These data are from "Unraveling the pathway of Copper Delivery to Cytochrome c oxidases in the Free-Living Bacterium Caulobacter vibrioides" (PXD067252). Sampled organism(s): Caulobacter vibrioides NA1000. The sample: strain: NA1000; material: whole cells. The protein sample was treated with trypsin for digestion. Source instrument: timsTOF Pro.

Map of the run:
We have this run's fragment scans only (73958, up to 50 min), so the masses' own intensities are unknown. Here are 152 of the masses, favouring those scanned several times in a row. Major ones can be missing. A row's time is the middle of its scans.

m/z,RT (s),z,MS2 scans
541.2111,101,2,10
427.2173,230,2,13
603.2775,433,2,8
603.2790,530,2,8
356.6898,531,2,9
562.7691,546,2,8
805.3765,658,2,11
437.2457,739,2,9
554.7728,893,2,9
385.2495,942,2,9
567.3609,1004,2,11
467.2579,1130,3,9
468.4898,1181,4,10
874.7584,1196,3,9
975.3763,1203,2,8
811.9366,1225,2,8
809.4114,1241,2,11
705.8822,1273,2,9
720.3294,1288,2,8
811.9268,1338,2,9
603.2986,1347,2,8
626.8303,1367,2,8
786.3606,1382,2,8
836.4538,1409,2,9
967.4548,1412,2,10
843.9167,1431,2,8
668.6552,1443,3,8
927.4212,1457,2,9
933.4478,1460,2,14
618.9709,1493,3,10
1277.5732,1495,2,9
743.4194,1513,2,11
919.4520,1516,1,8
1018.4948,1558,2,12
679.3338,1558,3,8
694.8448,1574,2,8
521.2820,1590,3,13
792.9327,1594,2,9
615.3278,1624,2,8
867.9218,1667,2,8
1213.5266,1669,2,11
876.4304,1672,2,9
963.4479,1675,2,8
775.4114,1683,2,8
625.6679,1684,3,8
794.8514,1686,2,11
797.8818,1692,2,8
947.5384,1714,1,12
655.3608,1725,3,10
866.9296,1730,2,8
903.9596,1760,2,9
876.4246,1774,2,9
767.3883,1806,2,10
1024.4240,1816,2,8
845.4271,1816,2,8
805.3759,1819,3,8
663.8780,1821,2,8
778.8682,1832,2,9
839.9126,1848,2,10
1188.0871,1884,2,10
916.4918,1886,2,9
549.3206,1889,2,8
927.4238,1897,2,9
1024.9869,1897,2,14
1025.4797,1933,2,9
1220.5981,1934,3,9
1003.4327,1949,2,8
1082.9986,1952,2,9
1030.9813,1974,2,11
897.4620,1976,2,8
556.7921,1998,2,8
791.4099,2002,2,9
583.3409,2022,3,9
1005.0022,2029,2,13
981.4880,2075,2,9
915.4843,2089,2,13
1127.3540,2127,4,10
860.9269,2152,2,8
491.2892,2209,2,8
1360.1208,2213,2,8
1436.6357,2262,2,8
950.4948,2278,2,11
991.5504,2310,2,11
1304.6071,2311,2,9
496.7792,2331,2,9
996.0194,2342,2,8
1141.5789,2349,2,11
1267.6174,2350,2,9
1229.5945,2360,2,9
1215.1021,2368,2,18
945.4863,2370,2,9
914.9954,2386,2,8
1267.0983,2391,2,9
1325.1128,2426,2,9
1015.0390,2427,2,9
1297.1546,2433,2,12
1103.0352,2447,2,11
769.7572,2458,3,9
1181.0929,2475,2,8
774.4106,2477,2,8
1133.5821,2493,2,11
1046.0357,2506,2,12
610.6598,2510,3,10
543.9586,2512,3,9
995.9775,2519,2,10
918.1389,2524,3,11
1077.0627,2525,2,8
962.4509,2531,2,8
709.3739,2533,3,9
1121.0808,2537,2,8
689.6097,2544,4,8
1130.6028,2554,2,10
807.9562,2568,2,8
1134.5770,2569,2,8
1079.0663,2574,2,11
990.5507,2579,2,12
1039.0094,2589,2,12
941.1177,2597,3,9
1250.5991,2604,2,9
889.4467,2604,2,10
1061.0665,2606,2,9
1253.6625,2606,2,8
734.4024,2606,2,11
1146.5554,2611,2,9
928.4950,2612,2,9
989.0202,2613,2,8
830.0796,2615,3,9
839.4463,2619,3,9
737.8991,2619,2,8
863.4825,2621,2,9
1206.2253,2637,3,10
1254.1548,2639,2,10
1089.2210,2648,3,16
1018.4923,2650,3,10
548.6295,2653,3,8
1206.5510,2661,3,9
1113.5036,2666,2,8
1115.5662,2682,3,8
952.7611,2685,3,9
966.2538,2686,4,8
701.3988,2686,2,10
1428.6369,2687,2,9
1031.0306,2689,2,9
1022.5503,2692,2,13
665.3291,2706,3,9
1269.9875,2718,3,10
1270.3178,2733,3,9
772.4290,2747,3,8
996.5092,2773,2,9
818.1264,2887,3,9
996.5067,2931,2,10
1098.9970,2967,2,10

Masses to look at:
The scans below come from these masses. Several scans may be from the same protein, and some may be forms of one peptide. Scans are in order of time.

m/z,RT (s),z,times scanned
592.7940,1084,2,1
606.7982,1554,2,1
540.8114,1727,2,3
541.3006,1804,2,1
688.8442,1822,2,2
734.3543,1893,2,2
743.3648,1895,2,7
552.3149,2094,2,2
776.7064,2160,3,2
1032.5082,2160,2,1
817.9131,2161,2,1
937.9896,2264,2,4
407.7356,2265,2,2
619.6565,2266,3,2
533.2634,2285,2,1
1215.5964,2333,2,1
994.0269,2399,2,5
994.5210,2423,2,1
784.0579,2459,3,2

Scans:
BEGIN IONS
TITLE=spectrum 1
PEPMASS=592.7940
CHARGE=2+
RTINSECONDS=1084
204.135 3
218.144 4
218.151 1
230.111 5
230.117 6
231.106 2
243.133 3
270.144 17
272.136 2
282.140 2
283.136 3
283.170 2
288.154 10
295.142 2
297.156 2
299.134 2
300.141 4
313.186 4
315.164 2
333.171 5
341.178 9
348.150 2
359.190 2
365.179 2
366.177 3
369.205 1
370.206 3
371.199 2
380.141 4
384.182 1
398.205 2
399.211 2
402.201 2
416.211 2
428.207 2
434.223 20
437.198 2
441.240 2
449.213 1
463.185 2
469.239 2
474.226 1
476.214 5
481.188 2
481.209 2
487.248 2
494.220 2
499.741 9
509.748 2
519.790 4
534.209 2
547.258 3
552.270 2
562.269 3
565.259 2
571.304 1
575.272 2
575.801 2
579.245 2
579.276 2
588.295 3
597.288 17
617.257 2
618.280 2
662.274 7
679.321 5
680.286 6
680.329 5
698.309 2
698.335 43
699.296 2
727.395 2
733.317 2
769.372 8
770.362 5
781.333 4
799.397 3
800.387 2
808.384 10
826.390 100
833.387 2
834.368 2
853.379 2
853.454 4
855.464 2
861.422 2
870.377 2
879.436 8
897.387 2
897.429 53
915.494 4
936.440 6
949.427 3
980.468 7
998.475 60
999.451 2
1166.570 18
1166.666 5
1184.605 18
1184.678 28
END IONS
Fragment assignments:
218.15: y2
230.11: internal-TAG
270.14: b3-18
288.15: b3
315.16: y3-18
333.17: y3
341.18: b4-18
359.19: b4
380.14: internal-YTD
398.21: b5-18
416.21: b5
434.22: y4
437.20: internal-ATYT
449.21: y9^2+
469.24: b6-18
481.19: internal-TYTD
487.25: b6
499.74: y10^2+
579.28: y5-18
588.30: b7
597.29: y5
680.33: y6-18
698.34: y6
769.37: y7
808.38: y8-18
826.39: y8
897.43: y9
949.43: b10-18
980.47: y10-18
998.48: y10
Match: SVTAGATYTDAK - 99%
Source protein: TonB-dependent receptor (CCNA_03248, A0A0H3CB68)

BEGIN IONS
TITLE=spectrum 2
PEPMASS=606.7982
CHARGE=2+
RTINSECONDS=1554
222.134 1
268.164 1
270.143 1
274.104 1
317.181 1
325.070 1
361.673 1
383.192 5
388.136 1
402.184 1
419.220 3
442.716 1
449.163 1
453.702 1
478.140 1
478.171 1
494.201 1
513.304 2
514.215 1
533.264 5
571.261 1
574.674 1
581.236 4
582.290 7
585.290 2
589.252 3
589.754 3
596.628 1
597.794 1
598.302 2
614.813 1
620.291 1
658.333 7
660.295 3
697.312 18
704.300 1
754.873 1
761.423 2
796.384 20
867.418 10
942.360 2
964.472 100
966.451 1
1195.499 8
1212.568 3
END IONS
Fragment assignments:
268.16: internal-PAV
270.14: internal-TPA
383.19: internal-PAVD
419.22: y4
533.26: y10^2+
582.29: y5
597.79: precursor-18^2+
660.30: internal-PAVDYN
697.31: y6
796.38: y7
867.42: y8
964.47: y9
Match: FTPAVDYNTGK - 99%
Source protein: TonB-dependent receptor (CCNA_03248, A0A0H3CB68)

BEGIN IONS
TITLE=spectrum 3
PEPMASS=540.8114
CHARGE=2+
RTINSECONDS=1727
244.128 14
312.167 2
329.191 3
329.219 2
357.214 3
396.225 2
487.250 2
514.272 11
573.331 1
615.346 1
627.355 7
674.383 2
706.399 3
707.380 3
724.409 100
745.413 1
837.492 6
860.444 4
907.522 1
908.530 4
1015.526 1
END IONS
Fragment assignments:
244.13: b3
312.17: y3-17
329.19: y3
329.22: a4
357.21: b4
396.23: internal-PLGQ
514.27: y5
627.36: y6
707.38: y7-17
724.41: y7
837.49: y8
908.53: y9
Match: TAALPLGQPGR - 99%
Source protein: TonB-dependent receptor (CCNA_03248, A0A0H3CB68)

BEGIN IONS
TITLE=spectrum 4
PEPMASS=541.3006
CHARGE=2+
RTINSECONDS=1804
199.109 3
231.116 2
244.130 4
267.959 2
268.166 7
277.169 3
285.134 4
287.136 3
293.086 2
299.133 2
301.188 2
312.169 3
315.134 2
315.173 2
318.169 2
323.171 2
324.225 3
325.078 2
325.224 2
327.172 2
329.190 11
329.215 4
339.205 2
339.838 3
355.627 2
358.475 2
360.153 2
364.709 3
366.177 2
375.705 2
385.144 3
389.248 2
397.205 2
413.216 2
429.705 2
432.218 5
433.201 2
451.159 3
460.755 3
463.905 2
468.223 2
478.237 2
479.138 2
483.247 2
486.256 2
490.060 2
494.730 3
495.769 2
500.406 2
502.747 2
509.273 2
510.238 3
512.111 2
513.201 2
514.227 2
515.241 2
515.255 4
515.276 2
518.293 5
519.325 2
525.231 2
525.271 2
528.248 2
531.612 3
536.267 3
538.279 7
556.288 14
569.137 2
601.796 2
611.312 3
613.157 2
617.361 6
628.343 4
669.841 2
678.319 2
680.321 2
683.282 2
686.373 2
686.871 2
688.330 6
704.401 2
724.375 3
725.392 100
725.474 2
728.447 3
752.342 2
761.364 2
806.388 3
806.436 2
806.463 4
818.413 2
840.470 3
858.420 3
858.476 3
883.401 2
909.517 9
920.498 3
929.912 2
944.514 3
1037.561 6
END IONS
Compared with scan 3, this peptide measures about 0.98 Da heavier. Recurring here: scan 3's b3 and y3. Shifted by that mass: that scan's y5 to 515.26, y6 to 628.34, y7 to 725.39, y9 to 909.52.
Fragment assignments:
244.13: b3
268.17: internal-PLG
312.17: y3-17
324.23: internal-LPL
329.19: y3
339.21: b4-18
397.21: internal-PLGQ(deam)
515.26: y5
611.31: y6-17
628.34: y6
725.39: y7
909.52: y9
Match: TAALPLGQ(deam)PGR - 95%
Source protein: TonB-dependent receptor (CCNA_03248, A0A0H3CB68)

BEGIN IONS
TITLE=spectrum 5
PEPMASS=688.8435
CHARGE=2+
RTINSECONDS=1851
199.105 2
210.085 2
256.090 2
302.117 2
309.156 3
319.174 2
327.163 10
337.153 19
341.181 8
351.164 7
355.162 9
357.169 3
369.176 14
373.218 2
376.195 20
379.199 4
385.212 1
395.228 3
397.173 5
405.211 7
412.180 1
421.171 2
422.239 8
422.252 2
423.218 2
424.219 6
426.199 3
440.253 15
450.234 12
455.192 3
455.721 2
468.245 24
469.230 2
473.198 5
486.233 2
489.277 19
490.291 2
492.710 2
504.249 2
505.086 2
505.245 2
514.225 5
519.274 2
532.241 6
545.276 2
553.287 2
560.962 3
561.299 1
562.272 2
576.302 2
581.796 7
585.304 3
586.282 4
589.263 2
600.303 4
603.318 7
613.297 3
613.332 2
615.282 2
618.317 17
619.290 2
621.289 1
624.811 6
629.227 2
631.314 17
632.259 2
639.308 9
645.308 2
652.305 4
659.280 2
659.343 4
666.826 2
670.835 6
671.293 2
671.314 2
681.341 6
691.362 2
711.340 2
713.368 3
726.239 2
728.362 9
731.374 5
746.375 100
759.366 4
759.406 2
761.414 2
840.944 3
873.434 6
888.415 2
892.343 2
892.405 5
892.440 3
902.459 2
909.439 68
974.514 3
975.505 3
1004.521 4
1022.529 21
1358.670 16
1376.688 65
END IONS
Fragment assignments:
319.17: y3
337.15: b4-18
355.16: b4
369.18: internal-DGT(-h2o)L
376.20: y4
405.21: internal-LYGA
421.17: internal-YGAE
440.25: a5
450.23: b5-18
468.25: b5
489.28: y5
553.29: y11^2+
581.80: y12^2+
600.30: y6-18
603.32: a6
613.30: b6-18
618.32: y6
631.31: b6
639.31: y13^2+
728.36: y8-18
731.37: a8
746.38: y8
759.37: b8
888.42: b9
892.41: y9-17
909.44: y9
1004.52: y10-18
1022.53: y10
1376.69: precursor
Match: VDGT(-h2o)LYGAELGGSR - 85%
Source protein: TonB-dependent receptor (CCNA_03248, A0A0H3CB68)

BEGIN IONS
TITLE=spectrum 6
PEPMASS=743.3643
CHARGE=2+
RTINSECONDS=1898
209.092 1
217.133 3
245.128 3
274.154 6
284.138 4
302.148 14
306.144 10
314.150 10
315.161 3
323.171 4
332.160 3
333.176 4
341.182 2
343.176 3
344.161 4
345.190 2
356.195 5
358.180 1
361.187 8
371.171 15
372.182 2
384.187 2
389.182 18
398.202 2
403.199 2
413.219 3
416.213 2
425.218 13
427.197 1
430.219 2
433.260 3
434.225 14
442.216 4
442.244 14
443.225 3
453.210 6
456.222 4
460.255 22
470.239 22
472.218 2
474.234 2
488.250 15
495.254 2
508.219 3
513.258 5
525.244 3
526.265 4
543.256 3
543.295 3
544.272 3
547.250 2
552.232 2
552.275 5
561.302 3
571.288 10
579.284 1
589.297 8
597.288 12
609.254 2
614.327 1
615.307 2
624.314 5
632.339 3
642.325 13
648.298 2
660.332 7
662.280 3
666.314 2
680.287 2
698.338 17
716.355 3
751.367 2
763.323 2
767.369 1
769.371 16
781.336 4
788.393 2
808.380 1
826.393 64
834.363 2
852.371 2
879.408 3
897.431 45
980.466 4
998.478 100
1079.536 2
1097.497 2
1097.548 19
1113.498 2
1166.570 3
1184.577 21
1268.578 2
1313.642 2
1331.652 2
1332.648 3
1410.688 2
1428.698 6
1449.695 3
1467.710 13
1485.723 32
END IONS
Compared with scan 1, this peptide measures about 301.14 Da heavier. Recurring here: that scan's y3, y4, y5, y6, y7, y8, y9 and y10. Moved by the same mass: scan 1's b3 to 589.30 (b6 here), b4 to 660.33 (b7 here), b6 to 788.39 (b9 here).
Fragment assignments:
217.13: internal-PF-28
245.13: internal-PF
274.15: a3
284.14: b3-18
302.15: b3
314.15: internal-PFS-18
332.16: internal-PFS
333.18: y3
361.19: a4
371.17: b4-18
389.18: b4
416.21: y4-18
434.23: y4
460.26: a5
470.24: b5-18
488.25: b5
561.30: a6
571.29: b6-18
589.30: b6
597.29: y5
632.34: a7
642.33: b7-18
660.33: b7
698.34: y6
751.37: y7-18
769.37: y7
788.39: b9
808.38: y8-18
826.39: y8
897.43: y9
980.47: y10-18
998.48: y10
1079.54: y11-18
1097.55: y11
1166.57: y12-18
1184.58: y12
1268.58: b13
1313.64: y13-18
1331.65: y13
1332.65: y13 isotope
1410.69: y14-18
1428.70: y14
1485.72: precursor
Match: GPFSVTAGATYTDAK - 99%
Source protein: TonB-dependent receptor (CCNA_03248, A0A0H3CB68)

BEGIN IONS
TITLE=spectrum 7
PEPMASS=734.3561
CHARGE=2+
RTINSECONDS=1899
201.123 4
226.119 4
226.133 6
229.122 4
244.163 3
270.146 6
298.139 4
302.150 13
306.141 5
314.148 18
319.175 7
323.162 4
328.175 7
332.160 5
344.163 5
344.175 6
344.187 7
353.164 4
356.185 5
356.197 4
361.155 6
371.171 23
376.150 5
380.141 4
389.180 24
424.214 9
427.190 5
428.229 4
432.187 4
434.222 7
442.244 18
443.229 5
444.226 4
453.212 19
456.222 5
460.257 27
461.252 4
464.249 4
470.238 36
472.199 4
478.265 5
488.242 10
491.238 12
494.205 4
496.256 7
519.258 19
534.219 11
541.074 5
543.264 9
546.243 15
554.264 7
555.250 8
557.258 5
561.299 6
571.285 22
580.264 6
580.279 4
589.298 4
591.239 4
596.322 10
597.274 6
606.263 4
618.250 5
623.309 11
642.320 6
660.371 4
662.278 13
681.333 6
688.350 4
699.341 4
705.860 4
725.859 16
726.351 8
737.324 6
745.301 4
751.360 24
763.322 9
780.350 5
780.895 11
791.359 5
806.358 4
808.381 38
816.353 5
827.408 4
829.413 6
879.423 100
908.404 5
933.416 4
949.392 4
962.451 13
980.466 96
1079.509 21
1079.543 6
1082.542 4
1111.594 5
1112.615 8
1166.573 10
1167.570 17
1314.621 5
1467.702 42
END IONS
Relative to scan 6, this peptide measures about 18.02 Da lighter. Shared peaks include that scan's b3, b4, b5, b6 and y4. Moved by the same mass: that scan's y7 to 751.36, y8 to 808.38, y9 to 879.42, y10 to 980.47, y11 to 1079.54.
Fragment assignments:
201.12: y2-17
302.15: b3
314.15: internal-PFS-18
332.16: internal-PFS
371.17: b4-18
389.18: b4
434.22: y4
460.26: a5
470.24: b5-18
488.24: b5
561.30: a6
571.29: b6-18
580.26: y5-17
589.30: b6
642.32: b7-18
699.34: b8-18
705.86: y14^2+
725.86: precursor-17^2+
751.36: y7
791.36: y8-17
808.38: y8
879.42: y9
962.45: y10-18
980.47: y10
1079.54: y11
1166.57: y12
1467.70: precursor
Match: GPFSVTAGAT(-h2o)YTDAK - 80%
Source protein: TonB-dependent receptor (CCNA_03248, A0A0H3CB68), if the peptide is right

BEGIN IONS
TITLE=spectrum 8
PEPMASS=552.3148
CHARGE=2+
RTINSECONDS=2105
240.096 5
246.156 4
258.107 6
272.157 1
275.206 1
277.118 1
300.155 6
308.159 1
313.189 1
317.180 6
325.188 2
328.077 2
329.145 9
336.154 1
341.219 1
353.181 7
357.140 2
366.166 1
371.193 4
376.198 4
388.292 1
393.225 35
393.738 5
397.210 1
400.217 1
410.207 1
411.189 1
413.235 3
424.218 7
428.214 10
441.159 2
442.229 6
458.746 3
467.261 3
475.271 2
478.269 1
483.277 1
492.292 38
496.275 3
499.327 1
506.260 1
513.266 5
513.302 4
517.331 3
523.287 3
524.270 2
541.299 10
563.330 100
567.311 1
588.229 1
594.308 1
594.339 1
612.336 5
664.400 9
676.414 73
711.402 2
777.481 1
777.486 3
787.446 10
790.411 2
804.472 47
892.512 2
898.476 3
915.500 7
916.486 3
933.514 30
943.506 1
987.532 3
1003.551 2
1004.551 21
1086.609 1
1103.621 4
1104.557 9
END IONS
Fragment assignments:
240.10: internal-EQ-18
246.16: y2
258.11: internal-EQ
272.16: a3
300.16: b3
313.19: internal-QLA
329.15: internal-AEQ
353.18: internal-EQL-18
371.19: internal-EQL
376.20: y3-17
393.23: y3
400.22: a4
410.21: b4-18
411.19: b4-17
428.21: b4
442.23: internal-AEQL
458.75: y8-17^2+
467.26: y8^2+
475.27: y4-17
492.29: y4
513.30: a5
523.29: b5-18
524.27: b5-17
541.30: b5
563.33: y5
612.34: b6
676.41: y6
711.40: b7
787.45: y7-17
804.47: y7
915.50: y8-18
916.49: y8-17
933.51: y8
987.53: y9-17
1004.55: y9
1103.62: precursor
Match: VAEQLAVFAR - 99%
Source protein: TonB-dependent receptor (CCNA_03248, A0A0H3CB68)

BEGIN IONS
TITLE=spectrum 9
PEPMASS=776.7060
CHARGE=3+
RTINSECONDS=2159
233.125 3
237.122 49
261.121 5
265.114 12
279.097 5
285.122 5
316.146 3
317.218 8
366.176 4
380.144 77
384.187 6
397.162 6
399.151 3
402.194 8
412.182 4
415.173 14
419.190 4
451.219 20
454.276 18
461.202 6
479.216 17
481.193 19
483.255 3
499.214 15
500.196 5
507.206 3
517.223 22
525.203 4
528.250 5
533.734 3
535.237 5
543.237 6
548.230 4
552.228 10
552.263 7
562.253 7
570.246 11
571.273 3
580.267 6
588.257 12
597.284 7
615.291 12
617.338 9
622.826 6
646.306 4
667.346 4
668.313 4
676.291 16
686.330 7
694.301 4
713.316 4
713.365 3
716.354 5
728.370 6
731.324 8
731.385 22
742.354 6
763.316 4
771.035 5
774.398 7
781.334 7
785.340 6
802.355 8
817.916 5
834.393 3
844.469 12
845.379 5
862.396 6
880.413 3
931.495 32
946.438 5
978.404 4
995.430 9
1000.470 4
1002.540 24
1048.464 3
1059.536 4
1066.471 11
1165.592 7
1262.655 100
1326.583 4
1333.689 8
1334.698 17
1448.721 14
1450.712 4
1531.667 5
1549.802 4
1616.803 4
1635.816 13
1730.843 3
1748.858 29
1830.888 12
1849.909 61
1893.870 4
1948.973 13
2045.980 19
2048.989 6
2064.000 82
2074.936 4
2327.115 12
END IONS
Fragment assignments:
237.12: a2
261.12: internal-PY
265.11: b2
279.10: internal-YD
317.22: y3
380.14: b3
415.17: internal-NYH
419.19: internal-PYAS
451.22: a4
454.28: y4
461.20: b4-18
479.22: b4
552.26: a5
562.25: b5-18
580.27: b5
617.34: y5
622.83: y11-18^2+
667.35: y12^2+
676.29: b6-18
694.30: b6
716.35: y13-17^2+
731.39: y6
763.32: b7-18
771.04: precursor-17^3+
774.40: y14^2+
781.33: b7
817.92: y15^2+
844.47: y7
862.40: b8-18
880.41: b8
931.50: y8
978.40: b9-17
995.43: b9
1002.54: y9
1048.46: b10-18
1066.47: b10
1165.59: y10
1262.66: y11
1326.58: b12
1333.69: y12
1448.72: y13
1616.80: y15-18
1730.84: y16-18
1748.86: y16
1849.91: y17
1948.97: y18
2045.98: y19-18
2064.00: y19
Match: TYDVTNSVDAPYASINYHIGK - 99%
Source protein: TonB-dependent receptor (CCNA_03248, A0A0H3CB68)

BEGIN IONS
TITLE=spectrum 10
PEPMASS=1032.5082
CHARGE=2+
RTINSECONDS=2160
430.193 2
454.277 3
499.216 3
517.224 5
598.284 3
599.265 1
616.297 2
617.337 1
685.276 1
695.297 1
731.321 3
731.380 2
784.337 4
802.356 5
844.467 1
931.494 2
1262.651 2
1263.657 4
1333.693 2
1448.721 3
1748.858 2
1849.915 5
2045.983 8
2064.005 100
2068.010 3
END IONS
Compared with scan 9, the neutral mass is about 264.09 Da lighter. The peaks in common include that scan's y6, y7, y8, y11, y12, y13, y16 and y17. Moved by the same mass: that scan's b9 to 731.32 (b7 here).
Fragment assignments:
430.19: b4
454.28: y4
499.22: b5-18
517.22: b5
598.28: b6-18
599.27: b6-17
616.30: b6
617.34: y5
731.32: b7
731.38: y6
784.34: b8-18
802.36: b8
844.47: y7
931.49: y8
1262.65: y11
1333.69: y12
1448.72: y13
1748.86: y16
1849.92: y17
2064.01: precursor
Match: DVTNSVDAPYASINYHIGK - 99%
Source protein: TonB-dependent receptor (CCNA_03248, A0A0H3CB68)

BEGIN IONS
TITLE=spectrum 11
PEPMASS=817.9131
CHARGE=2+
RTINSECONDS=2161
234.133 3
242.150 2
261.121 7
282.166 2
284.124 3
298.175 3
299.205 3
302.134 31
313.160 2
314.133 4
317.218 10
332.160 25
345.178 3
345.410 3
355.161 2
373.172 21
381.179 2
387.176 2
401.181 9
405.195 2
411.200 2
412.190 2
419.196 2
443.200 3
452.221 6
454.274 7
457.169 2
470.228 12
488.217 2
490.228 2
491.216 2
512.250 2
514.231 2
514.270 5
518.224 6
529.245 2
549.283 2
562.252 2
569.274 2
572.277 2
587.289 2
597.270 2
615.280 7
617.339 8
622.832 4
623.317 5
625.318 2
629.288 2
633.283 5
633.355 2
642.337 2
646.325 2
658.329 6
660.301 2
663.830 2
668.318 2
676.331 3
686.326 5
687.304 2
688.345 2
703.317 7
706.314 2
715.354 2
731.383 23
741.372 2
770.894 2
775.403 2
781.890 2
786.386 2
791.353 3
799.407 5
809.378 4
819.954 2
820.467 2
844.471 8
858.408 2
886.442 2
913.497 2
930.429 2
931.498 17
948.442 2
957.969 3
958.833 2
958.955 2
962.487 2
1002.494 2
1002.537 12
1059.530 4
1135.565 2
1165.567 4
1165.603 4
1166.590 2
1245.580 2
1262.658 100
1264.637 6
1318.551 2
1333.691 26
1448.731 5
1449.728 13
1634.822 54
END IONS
Fragment assignments:
261.12: internal-PY
284.12: b3-18
299.21: y3-18
302.13: b3
317.22: y3
332.16: internal-APY
345.18: a4
355.16: b4-18
373.17: b4
419.20: internal-PYAS
452.22: b5-18
454.27: y4
470.23: b5
615.28: b6-18
617.34: y5
622.83: y11-18^2+
623.32: y11-17^2+
633.28: b6
686.33: b7-18
731.38: y6
791.35: b8
844.47: y7
886.44: b9-18
913.50: y8-18
931.50: y8
1002.54: y9
1165.60: y10
1262.66: y11
1333.69: y12
1448.73: y13
1634.82: precursor
Match: SVDAPYASINYHIGK - 50%; else SVDAPYASLNYHIGK - 50%
Source protein: TonB-dependent receptor (CCNA_03248, A0A0H3CB68)

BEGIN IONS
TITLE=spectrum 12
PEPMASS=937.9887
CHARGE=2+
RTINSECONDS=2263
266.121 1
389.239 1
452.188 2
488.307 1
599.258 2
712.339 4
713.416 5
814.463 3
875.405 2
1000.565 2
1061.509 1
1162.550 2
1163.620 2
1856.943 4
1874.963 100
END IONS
Fragment assignments:
266.12: b2
389.24: y3
452.19: b4
488.31: y4
599.26: b5
712.34: b6
713.42: y6
814.46: y7
875.41: b7
1000.57: y9
1061.51: b9
1162.55: b10
1163.62: y10
1874.96: precursor
Match: HQADFIYSVTPQVELK - 99%
Source protein: TonB-dependent receptor (CCNA_03248, A0A0H3CB68)

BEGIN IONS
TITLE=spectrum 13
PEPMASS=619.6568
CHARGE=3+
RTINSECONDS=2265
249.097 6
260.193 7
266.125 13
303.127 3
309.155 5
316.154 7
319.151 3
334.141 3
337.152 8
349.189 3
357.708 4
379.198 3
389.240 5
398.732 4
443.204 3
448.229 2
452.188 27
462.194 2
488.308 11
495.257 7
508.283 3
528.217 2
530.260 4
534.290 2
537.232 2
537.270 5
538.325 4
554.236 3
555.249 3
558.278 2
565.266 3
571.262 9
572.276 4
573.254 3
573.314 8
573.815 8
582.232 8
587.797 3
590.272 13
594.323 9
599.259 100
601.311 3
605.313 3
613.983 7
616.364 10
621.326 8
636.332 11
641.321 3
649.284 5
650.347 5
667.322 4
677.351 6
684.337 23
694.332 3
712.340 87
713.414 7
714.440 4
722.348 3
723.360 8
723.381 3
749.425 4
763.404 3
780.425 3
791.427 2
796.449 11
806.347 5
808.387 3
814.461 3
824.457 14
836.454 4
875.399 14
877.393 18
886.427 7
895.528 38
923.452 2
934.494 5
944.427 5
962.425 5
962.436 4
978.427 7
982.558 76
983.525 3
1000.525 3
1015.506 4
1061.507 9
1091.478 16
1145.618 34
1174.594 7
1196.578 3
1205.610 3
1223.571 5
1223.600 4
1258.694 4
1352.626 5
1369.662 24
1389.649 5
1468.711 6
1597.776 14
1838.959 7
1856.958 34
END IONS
Against scan 12, the neutral mass is about 18.01 Da lighter. Shared peaks include that scan's b4, b5, b6, b7, b9, y3, y4 and y6. Moved by the same mass: that scan's y7 to 796.45, y9 to 982.56, y10 to 1145.62.
Fragment assignments:
249.10: b2-17
260.19: y2
266.13: b2
309.16: internal-T(-h2o)PQ
319.15: b3-18
334.14: internal-ADF
389.24: y3
398.73: y7^2+
452.19: b4
462.19: internal-QADF
488.31: y4
571.26: a5
573.31: y10^2+
573.82: y10^2+ isotope
582.23: b5-17
599.26: b5
613.98: precursor-17^3+
616.36: y5
694.33: b6-18
712.34: b6
713.41: y6
796.45: y7
875.40: b7
895.53: y8
944.43: b8-18
962.44: b8
982.56: y9
1061.51: b9
1145.62: y10
1223.57: b11-18
1258.69: y11
1352.63: b12-17
1369.66: b12
1468.71: b13
1597.78: b14
1856.96: precursor
Match: HQADFIYSVT(-h2o)PQVELK - 90%
Source protein: TonB-dependent receptor (CCNA_03248, A0A0H3CB68)

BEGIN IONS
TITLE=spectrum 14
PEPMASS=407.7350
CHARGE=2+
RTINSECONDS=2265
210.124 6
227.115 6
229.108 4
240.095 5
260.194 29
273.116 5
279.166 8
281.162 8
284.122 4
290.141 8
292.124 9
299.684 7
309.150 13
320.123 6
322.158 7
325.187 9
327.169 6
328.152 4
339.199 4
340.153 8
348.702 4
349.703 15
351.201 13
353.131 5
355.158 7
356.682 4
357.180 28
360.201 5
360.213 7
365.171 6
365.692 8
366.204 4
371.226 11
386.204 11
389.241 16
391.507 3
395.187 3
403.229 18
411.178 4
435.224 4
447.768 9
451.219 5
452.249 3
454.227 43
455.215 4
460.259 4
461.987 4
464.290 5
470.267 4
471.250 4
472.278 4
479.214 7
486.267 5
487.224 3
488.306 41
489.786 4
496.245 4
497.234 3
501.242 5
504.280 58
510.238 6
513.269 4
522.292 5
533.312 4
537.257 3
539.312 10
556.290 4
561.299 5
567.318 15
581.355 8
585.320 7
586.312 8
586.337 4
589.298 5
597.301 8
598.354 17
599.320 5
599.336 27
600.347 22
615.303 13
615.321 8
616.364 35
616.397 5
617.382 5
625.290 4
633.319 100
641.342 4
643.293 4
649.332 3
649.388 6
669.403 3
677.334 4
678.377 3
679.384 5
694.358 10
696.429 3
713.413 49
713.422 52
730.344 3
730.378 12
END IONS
Relative to scan 12, this peptide measures about 1060.51 Da lighter. The peaks in common include that scan's y3, y4 and y6.
Fragment assignments:
260.19: y2
299.68: y5-18^2+
309.15: b3-18
325.19: internal-PQV
327.17: b3
348.70: y6-17^2+
357.18: internal-QVE
371.23: y3-18
389.24: y3
454.23: internal-PQVE
488.31: y4
537.26: b5-18
567.32: internal-PQVEL
598.35: y5-18
599.34: y5-17
616.36: y5
713.42: y6
Match: TPQVELK - 98%
Source protein: TonB-dependent receptor (CCNA_03248, A0A0H3CB68)

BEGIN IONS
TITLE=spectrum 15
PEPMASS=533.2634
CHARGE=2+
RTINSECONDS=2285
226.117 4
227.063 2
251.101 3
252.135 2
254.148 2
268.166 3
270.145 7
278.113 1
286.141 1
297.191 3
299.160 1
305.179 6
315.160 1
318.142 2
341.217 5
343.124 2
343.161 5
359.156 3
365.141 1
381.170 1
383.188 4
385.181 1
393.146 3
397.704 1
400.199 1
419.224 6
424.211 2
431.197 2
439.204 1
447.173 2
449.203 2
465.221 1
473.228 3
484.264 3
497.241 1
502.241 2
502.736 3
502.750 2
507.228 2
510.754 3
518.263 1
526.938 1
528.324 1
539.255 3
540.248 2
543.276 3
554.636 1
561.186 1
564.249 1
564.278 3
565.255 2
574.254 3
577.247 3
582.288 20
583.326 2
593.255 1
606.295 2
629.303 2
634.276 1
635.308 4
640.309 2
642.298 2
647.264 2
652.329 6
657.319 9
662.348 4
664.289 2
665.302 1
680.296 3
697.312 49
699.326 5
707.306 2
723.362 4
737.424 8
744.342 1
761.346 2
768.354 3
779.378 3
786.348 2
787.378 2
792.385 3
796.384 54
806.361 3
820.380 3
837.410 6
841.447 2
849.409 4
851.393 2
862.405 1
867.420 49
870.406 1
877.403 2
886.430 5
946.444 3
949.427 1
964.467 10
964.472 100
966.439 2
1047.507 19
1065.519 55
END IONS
Relative to scan 2, this peptide measures about 147.07 Da lighter. Recurring here: that scan's y4, y5, y6, y7, y8 and y9.
Fragment assignments:
252.14: b3-18
268.17: internal-PAV
270.15: b3
278.11: internal-YN
286.14: internal-AVD
305.18: y3
419.22: y4
449.20: internal-AVDY
564.28: y5-18
582.29: y5
697.31: y6
761.35: b7
796.38: y7
849.41: y8-18
867.42: y8
964.47: y9
1065.52: precursor
Match: TPAVDYNTGK - 99%
Source protein: TonB-dependent receptor (CCNA_03248, A0A0H3CB68)

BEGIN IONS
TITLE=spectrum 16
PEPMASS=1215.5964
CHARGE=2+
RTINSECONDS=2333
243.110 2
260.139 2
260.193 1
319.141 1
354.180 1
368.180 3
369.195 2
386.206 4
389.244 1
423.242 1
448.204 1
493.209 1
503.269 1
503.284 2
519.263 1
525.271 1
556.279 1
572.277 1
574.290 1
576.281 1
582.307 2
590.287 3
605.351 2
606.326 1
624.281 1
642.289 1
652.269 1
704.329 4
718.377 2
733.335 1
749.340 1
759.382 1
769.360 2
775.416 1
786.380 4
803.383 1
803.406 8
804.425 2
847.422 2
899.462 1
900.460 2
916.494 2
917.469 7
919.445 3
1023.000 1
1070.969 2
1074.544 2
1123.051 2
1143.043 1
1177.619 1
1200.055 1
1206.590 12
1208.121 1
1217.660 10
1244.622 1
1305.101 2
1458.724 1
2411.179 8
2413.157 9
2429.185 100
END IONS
Fragment assignments:
260.19: y2
319.14: internal-GFN
386.21: b4
389.24: y3
503.28: y4
572.28: b6-18
590.29: b6
704.33: b7
749.34: y14-17^2+
775.42: a8
786.38: b8-17
803.41: b8
847.42: y7
899.46: b9-17
900.46: y8-18
916.49: b9
1023.00: y19^2+
1074.54: b11
1123.05: y21^2+
1206.59: precursor-18^2+
1244.62: b13-18
Match: NATVGFNVIGTTSSYAQDTNQ(deam)LK - 50%; else NATVGFNVIGTTSSYAQDTNQLK via the M+1 peak - 15%; else NATVGFNVIGTTSSYAQ(deam)DTNQLK - 10%; else NATVGFNVIGTTSSYAQDTN(deam)QLK - 10%
Source protein: TonB-dependent receptor (CCNA_03248, A0A0H3CB68)

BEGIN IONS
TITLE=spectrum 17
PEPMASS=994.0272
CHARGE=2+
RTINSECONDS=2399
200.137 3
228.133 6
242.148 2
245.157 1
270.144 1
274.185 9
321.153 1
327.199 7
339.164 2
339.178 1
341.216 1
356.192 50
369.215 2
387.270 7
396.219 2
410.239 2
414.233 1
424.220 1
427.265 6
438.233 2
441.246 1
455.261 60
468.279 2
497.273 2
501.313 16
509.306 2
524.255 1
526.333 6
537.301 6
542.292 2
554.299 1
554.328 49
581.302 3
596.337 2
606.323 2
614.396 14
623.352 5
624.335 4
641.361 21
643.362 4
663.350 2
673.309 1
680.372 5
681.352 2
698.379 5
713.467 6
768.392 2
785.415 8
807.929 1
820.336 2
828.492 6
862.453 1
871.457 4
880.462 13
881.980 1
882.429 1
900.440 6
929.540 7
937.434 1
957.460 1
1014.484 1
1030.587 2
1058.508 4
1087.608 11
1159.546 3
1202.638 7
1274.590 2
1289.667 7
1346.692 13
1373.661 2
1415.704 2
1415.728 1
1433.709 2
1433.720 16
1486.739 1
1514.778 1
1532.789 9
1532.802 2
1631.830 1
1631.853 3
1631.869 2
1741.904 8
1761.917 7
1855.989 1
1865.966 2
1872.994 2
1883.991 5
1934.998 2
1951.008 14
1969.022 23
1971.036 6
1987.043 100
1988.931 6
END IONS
Fragment assignments:
200.14: a2
228.13: b2
242.15: internal-IQ
274.19: y2
327.20: internal-QVV
339.16: b3-17
341.22: internal-IQV
356.19: b3
387.27: y3
414.23: internal-QVVS
427.27: a4
438.23: b4-17
455.26: b4
501.31: y4
526.33: a5
537.30: b5-17
554.33: b5
614.40: y5
623.35: b6-18
624.34: b6-17
641.36: b6
680.37: b7-18
681.35: b7-17
698.38: b7
713.47: y6
768.39: b8-17
785.42: b8
828.49: y7
871.46: y17-18^2+
880.46: y17^2+
882.43: b9-18
900.44: b9
929.54: y8
957.46: b10
1030.59: y9
1058.51: b11
1087.61: y10
1159.55: b12
1202.64: y11
1274.59: b13
1289.67: y12
1346.69: y13
1373.66: b14
1415.70: y14-18
1433.72: y14
1486.74: b15
1514.78: y15-18
1532.79: y15
1631.85: y16
1741.90: y17-18
1855.99: y18-17
1872.99: y18
1987.04: precursor
Match: NIQVVSGSDGTTDVLNIVR - 99%
Source protein: TonB-dependent receptor (CCNA_03248, A0A0H3CB68)

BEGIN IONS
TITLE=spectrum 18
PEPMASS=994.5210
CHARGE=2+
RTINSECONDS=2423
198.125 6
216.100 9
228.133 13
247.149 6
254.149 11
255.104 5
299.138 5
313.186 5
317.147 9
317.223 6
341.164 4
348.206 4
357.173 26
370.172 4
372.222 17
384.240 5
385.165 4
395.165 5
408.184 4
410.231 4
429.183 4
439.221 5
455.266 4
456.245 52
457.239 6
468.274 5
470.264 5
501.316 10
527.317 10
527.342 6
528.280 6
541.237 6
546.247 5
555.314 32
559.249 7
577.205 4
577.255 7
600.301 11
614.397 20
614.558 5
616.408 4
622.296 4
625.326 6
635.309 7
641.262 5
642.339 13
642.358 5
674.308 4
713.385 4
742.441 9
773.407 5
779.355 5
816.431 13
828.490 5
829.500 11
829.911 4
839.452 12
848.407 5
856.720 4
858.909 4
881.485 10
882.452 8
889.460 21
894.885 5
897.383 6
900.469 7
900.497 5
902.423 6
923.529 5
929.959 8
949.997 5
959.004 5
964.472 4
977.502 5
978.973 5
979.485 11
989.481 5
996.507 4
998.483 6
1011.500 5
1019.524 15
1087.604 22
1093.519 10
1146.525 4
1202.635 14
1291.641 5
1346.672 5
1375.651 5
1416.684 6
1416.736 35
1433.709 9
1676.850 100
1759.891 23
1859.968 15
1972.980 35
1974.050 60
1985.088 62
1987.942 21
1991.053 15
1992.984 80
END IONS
Compared with scan 17, the neutral mass is about 0.99 Da heavier. Shared peaks include scan 17's b2, y4, y5, y7, y10, y11, y13 and y14. Moved by the same mass: that scan's b3 to 357.17, b4 to 456.25, b5 to 555.31, b6 to 642.34.
Fragment assignments:
228.13: b2
357.17: b3
439.22: b4-17
456.25: b4
501.32: y4
527.32: a5
555.31: b5
614.40: y5
625.33: b6-17
642.34: b6
816.43: y16^2+
828.49: y7
1087.60: y10
1202.64: y11
1346.67: y13
1416.68: y14-17
1433.71: y14
Match: NIQ(deam)VVSGSDGTTDVLNIVR - 90%; else N(deam)IQVVSGSDGTTDVLNIVR - 5%
Source protein: TonB-dependent receptor (CCNA_03248, A0A0H3CB68)

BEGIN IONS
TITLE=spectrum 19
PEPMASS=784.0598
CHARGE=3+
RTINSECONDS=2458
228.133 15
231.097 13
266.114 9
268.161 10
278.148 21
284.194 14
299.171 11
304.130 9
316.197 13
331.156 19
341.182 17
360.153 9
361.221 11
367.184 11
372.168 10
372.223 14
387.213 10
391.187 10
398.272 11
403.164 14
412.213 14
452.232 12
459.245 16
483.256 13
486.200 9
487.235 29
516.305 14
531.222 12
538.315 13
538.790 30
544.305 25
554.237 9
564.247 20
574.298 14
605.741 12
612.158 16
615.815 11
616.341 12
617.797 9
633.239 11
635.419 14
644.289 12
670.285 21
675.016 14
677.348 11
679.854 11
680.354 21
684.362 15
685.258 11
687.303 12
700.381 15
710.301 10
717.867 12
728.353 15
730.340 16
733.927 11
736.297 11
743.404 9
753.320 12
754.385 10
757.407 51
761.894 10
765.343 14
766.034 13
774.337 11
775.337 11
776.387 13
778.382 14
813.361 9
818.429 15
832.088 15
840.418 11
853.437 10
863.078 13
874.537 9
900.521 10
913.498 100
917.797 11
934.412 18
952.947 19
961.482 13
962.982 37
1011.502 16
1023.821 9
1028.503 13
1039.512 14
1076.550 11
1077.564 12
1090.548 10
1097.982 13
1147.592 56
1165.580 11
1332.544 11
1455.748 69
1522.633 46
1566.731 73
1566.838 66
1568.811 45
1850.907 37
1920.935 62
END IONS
Fragment assignments:
228.13: internal-GVA
299.17: internal-GVAA
331.16: b4
403.16: internal-DGMV
412.21: b5-18
459.25: y3
483.26: b6-18
538.79: y10^2+
574.30: y11^2+
700.38: y6
717.87: y14^2+
757.41: y7
778.38: precursor-17^3+
913.50: y9
1076.55: y10
1147.59: y11
1920.94: y19
Match: TATGVAATQDGMVAYGVGGALFHR - 90%
Source protein: TonB-dependent receptor (CCNA_03248, A0A0H3CB68)

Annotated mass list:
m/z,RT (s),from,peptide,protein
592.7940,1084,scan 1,SVTAGATYTDAK,TonB-dependent receptor (A0A0H3CB68)
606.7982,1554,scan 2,FTPAVDYNTGK,TonB-dependent receptor (A0A0H3CB68)
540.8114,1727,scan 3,TAALPLGQPGR,TonB-dependent receptor (A0A0H3CB68)
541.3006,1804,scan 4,TAALPLGQ(deam)PGR,TonB-dependent receptor (A0A0H3CB68)
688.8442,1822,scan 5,VDGT(-h2o)LYGAELGGSR,TonB-dependent receptor (A0A0H3CB68)
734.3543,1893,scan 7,GPFSVTAGAT(-h2o)YTDAK (uncertain),"TonB-dependent receptor (A0A0H3CB68), if the peptide is right"
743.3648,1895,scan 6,GPFSVTAGATYTDAK,TonB-dependent receptor (A0A0H3CB68)
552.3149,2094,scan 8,VAEQLAVFAR,TonB-dependent receptor (A0A0H3CB68)
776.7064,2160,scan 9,TYDVTNSVDAPYASINYHIGK,TonB-dependent receptor (A0A0H3CB68)
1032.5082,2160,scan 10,DVTNSVDAPYASINYHIGK,TonB-dependent receptor (A0A0H3CB68)
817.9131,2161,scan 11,SVDAPYASINYHIGK (I or L uncertain),TonB-dependent receptor (A0A0H3CB68)
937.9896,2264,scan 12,HQADFIYSVTPQVELK,TonB-dependent receptor (A0A0H3CB68)
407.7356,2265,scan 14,TPQVELK,TonB-dependent receptor (A0A0H3CB68)
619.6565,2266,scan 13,HQADFIYSVT(-h2o)PQVELK,TonB-dependent receptor (A0A0H3CB68)
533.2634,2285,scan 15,TPAVDYNTGK,TonB-dependent receptor (A0A0H3CB68)
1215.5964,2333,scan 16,NATVGFNVIGTTSSYAQDTNQ(deam)LK (modification uncertain),TonB-dependent receptor (A0A0H3CB68)
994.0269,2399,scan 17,NIQVVSGSDGTTDVLNIVR,TonB-dependent receptor (A0A0H3CB68)
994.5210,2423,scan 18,NIQ(deam)VVSGSDGTTDVLNIVR (site uncertain),TonB-dependent receptor (A0A0H3CB68)
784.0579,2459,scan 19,TATGVAATQDGMVAYGVGGALFHR,TonB-dependent receptor (A0A0H3CB68)

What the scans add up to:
- Scans 1, 2, 3, 4, 5, 6, 8, 9, 10, 11, 12, 13, 14, 15, 16, 17, 18 and 19: 15 peptides of TonB-dependent receptor (CCNA_03248, A0A0H3CB68). These scans cover residues 475-519, 533-546, 567-577, 595-604, 618-628, 668-686, 702-716 and 733-771 of its 837 residues. Scan 7 may belong here too.